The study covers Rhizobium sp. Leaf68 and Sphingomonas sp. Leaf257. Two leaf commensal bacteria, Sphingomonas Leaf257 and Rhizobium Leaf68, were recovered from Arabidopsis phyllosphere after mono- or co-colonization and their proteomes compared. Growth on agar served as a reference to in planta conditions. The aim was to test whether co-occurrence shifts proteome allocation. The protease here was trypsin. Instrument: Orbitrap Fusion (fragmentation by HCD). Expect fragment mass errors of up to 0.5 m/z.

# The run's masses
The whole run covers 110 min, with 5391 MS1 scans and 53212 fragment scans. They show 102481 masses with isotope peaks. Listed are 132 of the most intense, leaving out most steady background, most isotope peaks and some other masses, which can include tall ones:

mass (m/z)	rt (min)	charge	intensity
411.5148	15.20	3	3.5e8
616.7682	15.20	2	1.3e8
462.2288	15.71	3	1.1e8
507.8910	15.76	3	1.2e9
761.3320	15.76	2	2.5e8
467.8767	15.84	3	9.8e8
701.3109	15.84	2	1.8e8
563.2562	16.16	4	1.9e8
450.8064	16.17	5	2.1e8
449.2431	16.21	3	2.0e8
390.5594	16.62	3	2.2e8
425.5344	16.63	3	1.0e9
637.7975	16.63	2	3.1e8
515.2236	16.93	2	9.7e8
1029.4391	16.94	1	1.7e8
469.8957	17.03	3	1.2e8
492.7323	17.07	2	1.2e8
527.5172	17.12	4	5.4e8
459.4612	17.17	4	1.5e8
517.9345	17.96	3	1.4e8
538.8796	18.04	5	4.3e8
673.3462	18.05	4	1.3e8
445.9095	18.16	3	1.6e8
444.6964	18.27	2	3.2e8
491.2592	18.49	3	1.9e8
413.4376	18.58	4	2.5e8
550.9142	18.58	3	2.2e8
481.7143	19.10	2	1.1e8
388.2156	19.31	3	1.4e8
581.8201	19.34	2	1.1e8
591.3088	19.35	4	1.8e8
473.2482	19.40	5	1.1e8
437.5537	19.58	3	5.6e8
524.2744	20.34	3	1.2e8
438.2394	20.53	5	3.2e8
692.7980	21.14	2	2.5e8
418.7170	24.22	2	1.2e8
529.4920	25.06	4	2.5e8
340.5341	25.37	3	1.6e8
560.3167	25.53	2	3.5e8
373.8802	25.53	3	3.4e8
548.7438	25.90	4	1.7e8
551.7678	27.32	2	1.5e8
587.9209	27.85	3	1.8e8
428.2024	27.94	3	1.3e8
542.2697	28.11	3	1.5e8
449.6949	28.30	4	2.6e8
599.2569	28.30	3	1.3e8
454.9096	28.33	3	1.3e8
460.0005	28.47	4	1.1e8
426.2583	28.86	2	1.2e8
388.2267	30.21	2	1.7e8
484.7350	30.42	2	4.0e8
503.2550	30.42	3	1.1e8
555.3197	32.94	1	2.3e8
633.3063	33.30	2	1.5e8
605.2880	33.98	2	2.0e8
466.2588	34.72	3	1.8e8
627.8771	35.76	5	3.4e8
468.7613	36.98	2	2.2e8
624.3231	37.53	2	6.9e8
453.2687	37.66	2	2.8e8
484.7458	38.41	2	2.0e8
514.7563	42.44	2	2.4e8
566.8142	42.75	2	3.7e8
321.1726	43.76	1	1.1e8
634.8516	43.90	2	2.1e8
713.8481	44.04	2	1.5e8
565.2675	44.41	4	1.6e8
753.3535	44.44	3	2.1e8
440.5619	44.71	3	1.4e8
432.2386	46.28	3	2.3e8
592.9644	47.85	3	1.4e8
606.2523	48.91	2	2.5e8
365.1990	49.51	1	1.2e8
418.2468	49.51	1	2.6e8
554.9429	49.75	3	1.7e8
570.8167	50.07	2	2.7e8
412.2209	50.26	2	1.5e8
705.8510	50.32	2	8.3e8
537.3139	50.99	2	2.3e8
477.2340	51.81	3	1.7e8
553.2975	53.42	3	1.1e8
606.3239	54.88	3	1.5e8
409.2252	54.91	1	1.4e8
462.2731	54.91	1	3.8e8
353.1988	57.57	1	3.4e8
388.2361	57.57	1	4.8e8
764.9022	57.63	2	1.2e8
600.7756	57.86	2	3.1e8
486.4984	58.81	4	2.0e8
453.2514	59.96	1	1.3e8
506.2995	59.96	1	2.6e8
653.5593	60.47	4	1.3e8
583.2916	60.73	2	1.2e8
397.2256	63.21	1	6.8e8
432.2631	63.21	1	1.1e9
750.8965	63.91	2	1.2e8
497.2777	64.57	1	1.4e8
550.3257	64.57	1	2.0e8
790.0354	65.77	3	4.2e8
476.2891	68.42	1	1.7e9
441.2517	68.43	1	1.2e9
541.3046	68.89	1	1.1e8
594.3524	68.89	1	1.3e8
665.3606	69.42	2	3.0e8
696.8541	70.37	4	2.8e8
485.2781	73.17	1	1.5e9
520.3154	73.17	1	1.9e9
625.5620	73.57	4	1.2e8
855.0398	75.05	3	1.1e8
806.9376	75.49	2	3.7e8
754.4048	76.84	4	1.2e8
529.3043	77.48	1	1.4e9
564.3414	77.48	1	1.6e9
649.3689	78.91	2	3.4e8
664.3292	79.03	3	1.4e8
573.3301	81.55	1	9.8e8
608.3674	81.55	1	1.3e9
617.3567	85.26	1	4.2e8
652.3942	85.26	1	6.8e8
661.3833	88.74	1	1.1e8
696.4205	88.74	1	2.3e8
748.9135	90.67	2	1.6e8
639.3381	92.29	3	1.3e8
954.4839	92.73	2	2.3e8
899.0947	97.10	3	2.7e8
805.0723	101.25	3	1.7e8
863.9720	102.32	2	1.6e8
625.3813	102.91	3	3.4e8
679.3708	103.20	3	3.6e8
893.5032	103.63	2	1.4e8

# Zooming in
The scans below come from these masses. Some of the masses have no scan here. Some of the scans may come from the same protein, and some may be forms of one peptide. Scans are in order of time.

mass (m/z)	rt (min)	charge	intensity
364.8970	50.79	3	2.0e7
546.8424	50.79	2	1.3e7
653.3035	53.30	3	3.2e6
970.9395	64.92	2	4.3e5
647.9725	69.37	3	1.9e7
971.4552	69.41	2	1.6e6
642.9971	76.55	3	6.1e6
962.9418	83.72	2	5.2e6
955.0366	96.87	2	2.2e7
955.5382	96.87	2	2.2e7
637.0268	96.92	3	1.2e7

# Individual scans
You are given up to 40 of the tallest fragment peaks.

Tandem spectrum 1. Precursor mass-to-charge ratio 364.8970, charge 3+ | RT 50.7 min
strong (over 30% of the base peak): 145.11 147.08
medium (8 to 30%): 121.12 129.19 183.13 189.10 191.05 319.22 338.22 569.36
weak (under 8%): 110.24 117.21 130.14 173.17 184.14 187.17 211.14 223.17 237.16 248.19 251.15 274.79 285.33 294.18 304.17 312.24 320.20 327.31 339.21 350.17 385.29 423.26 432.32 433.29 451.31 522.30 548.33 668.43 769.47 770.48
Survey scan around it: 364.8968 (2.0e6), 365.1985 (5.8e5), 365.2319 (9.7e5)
Assignment: LPITVHIATK
Certainty: confident, 99%
Protein: FdhF/YdeP family oxidoreductase (N4G62_17885, A0ABU5LVE4, Sphingomonas sanguinis)
Assignments: immonium H = 110.24; y1-H2O = 129.19; y1 = 147.08; a2 = 183.13; b2 = 211.14; y2 = 248.19; y5++ = 285.33; y3 = 319.22; y7++ = 385.29; b8++ = 423.26; y4 = 432.32; y5 = 569.36; y6 = 668.43; y7 = 769.47; y7 isotope = 770.48

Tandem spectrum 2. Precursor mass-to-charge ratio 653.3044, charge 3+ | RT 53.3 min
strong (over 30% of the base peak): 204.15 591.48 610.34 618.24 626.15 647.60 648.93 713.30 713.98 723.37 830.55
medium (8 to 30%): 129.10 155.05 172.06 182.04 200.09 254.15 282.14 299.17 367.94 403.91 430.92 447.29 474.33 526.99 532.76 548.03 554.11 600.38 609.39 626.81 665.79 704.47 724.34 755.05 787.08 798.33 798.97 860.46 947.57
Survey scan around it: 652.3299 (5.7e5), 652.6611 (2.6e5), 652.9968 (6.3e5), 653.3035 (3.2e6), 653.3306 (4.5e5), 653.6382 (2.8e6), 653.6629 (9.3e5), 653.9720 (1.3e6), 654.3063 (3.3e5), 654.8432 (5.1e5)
Assignment: QAVSM[Oxidation]EDSFSHIYGSVGK
Certainty: confident, 99%
Protein: FdhF/YdeP family oxidoreductase (N4G62_17885, A0ABU5LVE4, Sphingomonas sanguinis)
Assignments: y1-H2O = 129.10; a2 = 172.06; b2-H2O = 182.04; b2 = 200.09; y2 = 204.15; b3-NH3 = 282.14; b3 = 299.17; y8++ = 430.92; y5 = 447.29; y9++ = 474.33; y10++ = 548.03; y15+++ = 554.11; y11++ = 591.48; b11-H2O++ = 609.39; y6 = 610.34; b11++ = 618.24; p-H2O+++ = 647.60; y12++ = 648.93; b12-H2O++ = 665.79; y13-H2O++ = 704.47; y13++ = 713.30; y7 = 723.37; y7 isotope = 724.34; y14++ = 787.08; y15++ = 830.55; y8 = 860.46; y9 = 947.57

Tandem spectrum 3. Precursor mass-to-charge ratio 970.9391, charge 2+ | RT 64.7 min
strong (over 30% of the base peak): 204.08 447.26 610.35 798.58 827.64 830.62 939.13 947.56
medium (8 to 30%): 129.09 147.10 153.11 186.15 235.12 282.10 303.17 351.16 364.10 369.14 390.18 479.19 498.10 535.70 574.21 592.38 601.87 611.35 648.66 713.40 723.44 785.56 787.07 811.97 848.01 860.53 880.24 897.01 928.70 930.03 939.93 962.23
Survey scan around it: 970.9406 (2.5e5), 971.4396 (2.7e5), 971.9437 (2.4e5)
Compared with scan 2, the neutral mass is about 17.03 Da lighter. The peaks in common include that scan's y5, y6, y7, y8, y9, y13++, y14++ and y15++. Shifted by that mass: that scan's b3 to 282.10.
Assignment: [Gln->pyro-Glu]-QAVSM[Oxidation]EDSFSHIYGSVGK
Certainty: confident, 99%
Protein: FdhF/YdeP family oxidoreductase (N4G62_17885, A0ABU5LVE4, Sphingomonas sanguinis)
Assignments: y1-H2O = 129.09; y1 = 147.10; y2-H2O = 186.15; y2 = 204.08; b3 = 282.10; y3 = 303.17; b4-H2O = 351.16; b4 = 369.14; y4 = 390.18; y5 = 447.26; y6-H2O = 592.38; y6 = 610.35; y6 isotope = 611.35; y13++ = 713.40; y7 = 723.44; y14++ = 787.07; y15++ = 830.62; y8 = 860.53; y9 = 947.56

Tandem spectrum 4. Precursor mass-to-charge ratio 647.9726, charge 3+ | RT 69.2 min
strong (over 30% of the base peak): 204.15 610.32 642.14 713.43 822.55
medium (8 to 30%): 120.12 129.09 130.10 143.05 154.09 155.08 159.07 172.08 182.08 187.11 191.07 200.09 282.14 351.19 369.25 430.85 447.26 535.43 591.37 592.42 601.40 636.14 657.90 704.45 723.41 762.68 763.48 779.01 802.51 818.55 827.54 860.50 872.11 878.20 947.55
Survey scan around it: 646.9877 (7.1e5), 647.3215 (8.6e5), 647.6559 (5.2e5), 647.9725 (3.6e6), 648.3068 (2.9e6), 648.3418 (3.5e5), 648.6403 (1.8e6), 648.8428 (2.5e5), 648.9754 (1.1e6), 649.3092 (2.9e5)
Compared with scan 2, the neutral mass is about 16.00 Da lighter. Recurring here: scan 2's y5, y6, y7, y8, y8++, y9, y11++ and y13++. Moved by the same mass, divided by the ion's charge: scan 2's y14++ to 779.01, y15++ to 822.55.
Assignment: QAVSMEDSFSHIYGSVGK
Certainty: confident, 99%
Protein: FdhF/YdeP family oxidoreductase (N4G62_17885, A0ABU5LVE4, Sphingomonas sanguinis)
Assignments: immonium F = 120.12; y1-H2O = 129.09; a2 = 172.08; b2-H2O = 182.08; y2-NH3 = 187.11; b2 = 200.09; y2 = 204.15; b3-NH3 = 282.14; b4-NH3 = 369.25; y8++ = 430.85; y5 = 447.26; y11++ = 591.37; b11-H2O++ = 601.40; y6 = 610.32; p-H2O+++ = 642.14; b12-H2O++ = 657.90; y13-H2O++ = 704.45; y13++ = 713.43; y7 = 723.41; y14++ = 779.01; y15++ = 822.55; y8 = 860.50; y16++ = 872.11; y9 = 947.55

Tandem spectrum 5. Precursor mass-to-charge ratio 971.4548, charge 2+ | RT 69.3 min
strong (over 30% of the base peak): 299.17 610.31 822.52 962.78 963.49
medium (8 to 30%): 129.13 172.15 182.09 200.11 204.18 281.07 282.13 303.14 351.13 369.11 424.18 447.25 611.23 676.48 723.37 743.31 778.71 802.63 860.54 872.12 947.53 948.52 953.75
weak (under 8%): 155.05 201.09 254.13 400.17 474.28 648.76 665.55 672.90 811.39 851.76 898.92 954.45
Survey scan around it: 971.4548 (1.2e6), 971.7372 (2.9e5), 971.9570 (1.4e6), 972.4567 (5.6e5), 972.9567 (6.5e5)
The same neutral mass as scan 4, in a different charge state and at about the same time. Recurring here: that scan's y2, y5, y6, y7, y8, y9, y15++ and y16++.
Assignment: QAVSMEDSFSHIYGSVGK
Certainty: confident, 99%
Protein: FdhF/YdeP family oxidoreductase (N4G62_17885, A0ABU5LVE4, Sphingomonas sanguinis)
Assignments: y1-H2O = 129.13; a2 = 172.15; b2-H2O = 182.09; b2 = 200.11; y2 = 204.18; b3-H2O = 281.07; b3-NH3 = 282.13; b3 = 299.17; y3 = 303.14; b4-NH3 = 369.11; y5 = 447.25; y9++ = 474.28; y6 = 610.31; y6 isotope = 611.23; y12++ = 648.76; y7 = 723.37; b7-H2O = 743.31; b15-H2O++ = 811.39; y15++ = 822.52; y8 = 860.54; y16++ = 872.12; y9 = 947.53; y9 isotope = 948.52; p-H2O++ = 962.78

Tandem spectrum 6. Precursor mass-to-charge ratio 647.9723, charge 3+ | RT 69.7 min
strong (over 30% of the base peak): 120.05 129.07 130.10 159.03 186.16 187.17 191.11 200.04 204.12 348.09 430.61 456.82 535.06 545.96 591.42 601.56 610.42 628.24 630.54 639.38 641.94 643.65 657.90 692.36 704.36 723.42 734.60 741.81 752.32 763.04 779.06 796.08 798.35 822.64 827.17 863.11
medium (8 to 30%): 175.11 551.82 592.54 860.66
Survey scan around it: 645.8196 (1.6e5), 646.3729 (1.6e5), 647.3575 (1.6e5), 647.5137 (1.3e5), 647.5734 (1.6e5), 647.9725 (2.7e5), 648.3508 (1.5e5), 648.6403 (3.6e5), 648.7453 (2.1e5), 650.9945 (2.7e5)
Same neutral mass as scan 5, at another charge and at about the same time. The peaks in common include scan 5's b2, y2, y7, y8 and y15++.
Assignment: QAVSMEDSFSHIYGSVGK
Certainty: probable, 90%
Protein: FdhF/YdeP family oxidoreductase (N4G62_17885, A0ABU5LVE4, Sphingomonas sanguinis)
Assignments: immonium F = 120.05; y1-H2O = 129.07; y2-H2O = 186.16; b2 = 200.04; y2 = 204.12; y11++ = 591.42; y6 or b11++ = 610.42; p-H2O+++ = 641.94; y7 = 723.42; y14++ = 779.06; y15++ = 822.64; y8 = 860.66

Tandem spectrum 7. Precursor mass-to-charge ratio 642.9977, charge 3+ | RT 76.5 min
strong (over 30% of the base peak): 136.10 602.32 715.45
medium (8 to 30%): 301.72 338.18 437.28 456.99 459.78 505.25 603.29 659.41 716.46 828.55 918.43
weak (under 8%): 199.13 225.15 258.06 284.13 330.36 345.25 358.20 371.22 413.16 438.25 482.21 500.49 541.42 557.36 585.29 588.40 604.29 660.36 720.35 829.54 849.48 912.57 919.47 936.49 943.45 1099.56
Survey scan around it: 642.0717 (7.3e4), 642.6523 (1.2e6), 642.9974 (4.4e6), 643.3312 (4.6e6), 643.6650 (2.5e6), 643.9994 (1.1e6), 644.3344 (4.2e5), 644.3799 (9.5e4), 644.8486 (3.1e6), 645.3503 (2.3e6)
Assignment: SHLVPGEESYILPC[Carbamidomethyl]IGR
Certainty: possible, 50%
Next best: SHLVPGEESYILPC[Carbamidomethyl]LGR (possible, 50%)
Protein: FdhF/YdeP family oxidoreductase (N4G62_17885, A0ABU5LVE4, Sphingomonas sanguinis)
Assignments, assuming the first: immonium Y = 136.10; b2 = 225.15; y5++ = 301.72; b3 = 338.18; y3 = 345.25; y6++ = 358.20; b4 = 437.28; b4 isotope = 438.25; b9-H2O++ = 459.78; y4 = 505.25; b10-H2O++ = 541.42; y5-NH3 = 585.29; y5 = 602.32; y5 isotope = 603.29; y6 = 715.45; y6 isotope = 716.46; b7 = 720.35; y7 = 828.55; y7 isotope = 829.54; b8 = 849.48; b9-H2O = 918.43; b9-H2O isotope = 919.47; b9 = 936.49; b10 = 1099.56

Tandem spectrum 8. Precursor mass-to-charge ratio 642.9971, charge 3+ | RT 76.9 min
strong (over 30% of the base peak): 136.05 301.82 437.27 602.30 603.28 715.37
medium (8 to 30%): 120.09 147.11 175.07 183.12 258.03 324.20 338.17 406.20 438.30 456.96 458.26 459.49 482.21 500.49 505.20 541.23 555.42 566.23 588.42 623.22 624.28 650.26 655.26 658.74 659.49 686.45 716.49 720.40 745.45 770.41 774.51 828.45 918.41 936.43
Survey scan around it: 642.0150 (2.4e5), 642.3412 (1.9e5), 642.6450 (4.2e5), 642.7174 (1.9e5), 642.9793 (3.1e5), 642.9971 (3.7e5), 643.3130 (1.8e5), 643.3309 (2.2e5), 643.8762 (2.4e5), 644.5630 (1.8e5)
Assignment: SHLVPGEESYILPC[Carbamidomethyl]IGR
Certainty: possible, 50%
Next best: SHLVPGEESYILPC[Carbamidomethyl]LGR (possible, 50%)
Protein: FdhF/YdeP family oxidoreductase (N4G62_17885, A0ABU5LVE4, Sphingomonas sanguinis)
Assignments, assuming the first: immonium Y = 136.05; y1 = 175.07; y5++ = 301.82; b3 = 338.17; b4 = 437.27; b4 isotope = 438.30; y4 = 505.20; b10-H2O++ = 541.23; y5 = 602.30; y5 isotope = 603.28; y6 = 715.37; y6 isotope = 716.49; b7 = 720.40; y7 = 828.45; b9-H2O = 918.41; b9 = 936.43

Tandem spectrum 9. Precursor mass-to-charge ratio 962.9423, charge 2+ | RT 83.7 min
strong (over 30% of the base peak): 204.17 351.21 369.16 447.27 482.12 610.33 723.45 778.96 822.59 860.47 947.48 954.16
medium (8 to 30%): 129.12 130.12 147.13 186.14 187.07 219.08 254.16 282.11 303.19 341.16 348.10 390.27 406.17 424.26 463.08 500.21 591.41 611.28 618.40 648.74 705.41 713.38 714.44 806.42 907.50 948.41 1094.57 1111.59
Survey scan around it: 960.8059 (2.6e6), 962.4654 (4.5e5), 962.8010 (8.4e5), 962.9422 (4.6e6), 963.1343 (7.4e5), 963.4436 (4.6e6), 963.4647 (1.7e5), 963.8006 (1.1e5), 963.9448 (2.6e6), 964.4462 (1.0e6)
Against scan 3, this peptide measures about 15.99 Da lighter. Recurring here: that scan's y3, y4, y5, y6, y7, y8, y9 and y13++. Shifted by that mass, divided by the ion's charge: scan 3's y14++ to 778.96, y15++ to 822.59.
Assignment: [Gln->pyro-Glu]-QAVSMEDSFSHIYGSVGK
Certainty: confident, 99%
Protein: FdhF/YdeP family oxidoreductase (N4G62_17885, A0ABU5LVE4, Sphingomonas sanguinis)
Assignments: y1-H2O = 129.12; y1 = 147.13; y2-H2O = 186.14; y2 = 204.17; a3 = 254.16; b3 = 282.11; y3 = 303.19; a4 = 341.16; b4-H2O = 351.21; b4 = 369.16; y4 = 390.27; y5 = 447.27; b5-H2O = 482.12; b5 = 500.21; y11++ = 591.41; y6 = 610.33; y12++ = 648.74; y7-H2O = 705.41; y13++ = 713.38; y7 = 723.45; y14++ = 778.96; y15++ = 822.59; y8 = 860.47; y17++ = 907.50; y9 = 947.48; y9 isotope = 948.41; p-H2O++ = 954.16; y10 = 1094.57

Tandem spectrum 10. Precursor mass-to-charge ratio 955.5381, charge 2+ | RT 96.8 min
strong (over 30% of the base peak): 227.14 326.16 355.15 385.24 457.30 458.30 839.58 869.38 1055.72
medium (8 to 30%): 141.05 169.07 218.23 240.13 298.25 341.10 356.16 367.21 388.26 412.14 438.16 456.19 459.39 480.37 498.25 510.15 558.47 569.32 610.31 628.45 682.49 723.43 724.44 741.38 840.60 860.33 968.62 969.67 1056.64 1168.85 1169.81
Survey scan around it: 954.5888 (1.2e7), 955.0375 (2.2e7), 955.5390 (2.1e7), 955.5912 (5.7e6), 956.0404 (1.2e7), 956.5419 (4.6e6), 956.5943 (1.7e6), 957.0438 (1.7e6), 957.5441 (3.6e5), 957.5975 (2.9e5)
Assignment: ATPAADTLLSEPAIVAGIAK at M+1
Certainty: confident, 99%
Protein: FdhF/YdeP family oxidoreductase (N4G62_17885, A0ABU5LVE4, Sphingomonas sanguinis)
Assignments: y2 = 218.23; b4 = 341.10; y4 = 388.26; b5 = 412.14; y6 = 558.47; b7-H2O = 610.31; b7 = 628.45; b8-H2O = 723.43; b8-H2O isotope = 724.44; b8 = 741.38; y9 = 839.58; y9 isotope = 840.60; y18++ = 869.38; y10 = 968.62; y10 isotope = 969.67; y11 = 1055.72; y11 isotope = 1056.64; y12 = 1168.85

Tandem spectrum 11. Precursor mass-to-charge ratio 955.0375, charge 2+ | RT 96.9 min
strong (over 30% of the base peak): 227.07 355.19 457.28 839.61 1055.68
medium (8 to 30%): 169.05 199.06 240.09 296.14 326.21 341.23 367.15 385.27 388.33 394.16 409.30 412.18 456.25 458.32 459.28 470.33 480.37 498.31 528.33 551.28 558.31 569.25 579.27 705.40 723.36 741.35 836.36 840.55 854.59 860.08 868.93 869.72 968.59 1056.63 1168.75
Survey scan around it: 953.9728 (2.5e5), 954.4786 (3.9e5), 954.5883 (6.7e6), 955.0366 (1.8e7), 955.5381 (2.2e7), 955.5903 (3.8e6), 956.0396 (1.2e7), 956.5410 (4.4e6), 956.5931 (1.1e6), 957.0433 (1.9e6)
Assignment: ATPAADTLLSEPAIVAGIAK
Certainty: confident, 99%
Protein: FdhF/YdeP family oxidoreductase (N4G62_17885, A0ABU5LVE4, Sphingomonas sanguinis)
Assignments: b4 = 341.23; y4 = 388.33; b5-H2O = 394.16; b5 = 412.18; y5 = 459.28; y11++ = 528.33; y6 = 558.31; b8-H2O = 723.36; b8 = 741.35; y9 = 839.61; y9 isotope = 840.55; b9 = 854.59; y18++ = 868.93; y10 = 968.59; y11 = 1055.68; y11 isotope = 1056.63; y12 = 1168.75

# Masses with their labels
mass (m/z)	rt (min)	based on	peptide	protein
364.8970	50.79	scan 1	LPITVHIATK	FdhF/YdeP family oxidoreductase (A0ABU5LVE4)
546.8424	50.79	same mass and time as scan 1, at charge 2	LPITVHIATK	FdhF/YdeP family oxidoreductase (A0ABU5LVE4)
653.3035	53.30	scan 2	QAVSM[Oxidation]EDSFSHIYGSVGK	FdhF/YdeP family oxidoreductase (A0ABU5LVE4)
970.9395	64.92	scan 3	[Gln->pyro-Glu]-QAVSM[Oxidation]EDSFSHIYGSVGK	FdhF/YdeP family oxidoreductase (A0ABU5LVE4)
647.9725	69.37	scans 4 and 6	QAVSMEDSFSHIYGSVGK	FdhF/YdeP family oxidoreductase (A0ABU5LVE4)
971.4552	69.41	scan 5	QAVSMEDSFSHIYGSVGK	FdhF/YdeP family oxidoreductase (A0ABU5LVE4)
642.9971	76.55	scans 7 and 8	SHLVPGEESYILPC[Carbamidomethyl]IGR (I or L uncertain)	FdhF/YdeP family oxidoreductase (A0ABU5LVE4)
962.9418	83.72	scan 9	[Gln->pyro-Glu]-QAVSMEDSFSHIYGSVGK	FdhF/YdeP family oxidoreductase (A0ABU5LVE4)
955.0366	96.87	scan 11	ATPAADTLLSEPAIVAGIAK	FdhF/YdeP family oxidoreductase (A0ABU5LVE4)
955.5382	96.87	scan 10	ATPAADTLLSEPAIVAGIAK at M+1	FdhF/YdeP family oxidoreductase (A0ABU5LVE4)
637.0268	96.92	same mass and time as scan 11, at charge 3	ATPAADTLLSEPAIVAGIAK	FdhF/YdeP family oxidoreductase (A0ABU5LVE4)

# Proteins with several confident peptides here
- Scans 1, 2, 3, 4, 5, 6, 7, 8, 9, 10 and 11: 4 peptides of FdhF/YdeP family oxidoreductase (N4G62_17885, A0ABU5LVE4, Sphingomonas sanguinis). These scans cover residues 486-495, 499-515 and 526-563 of its 762 residues.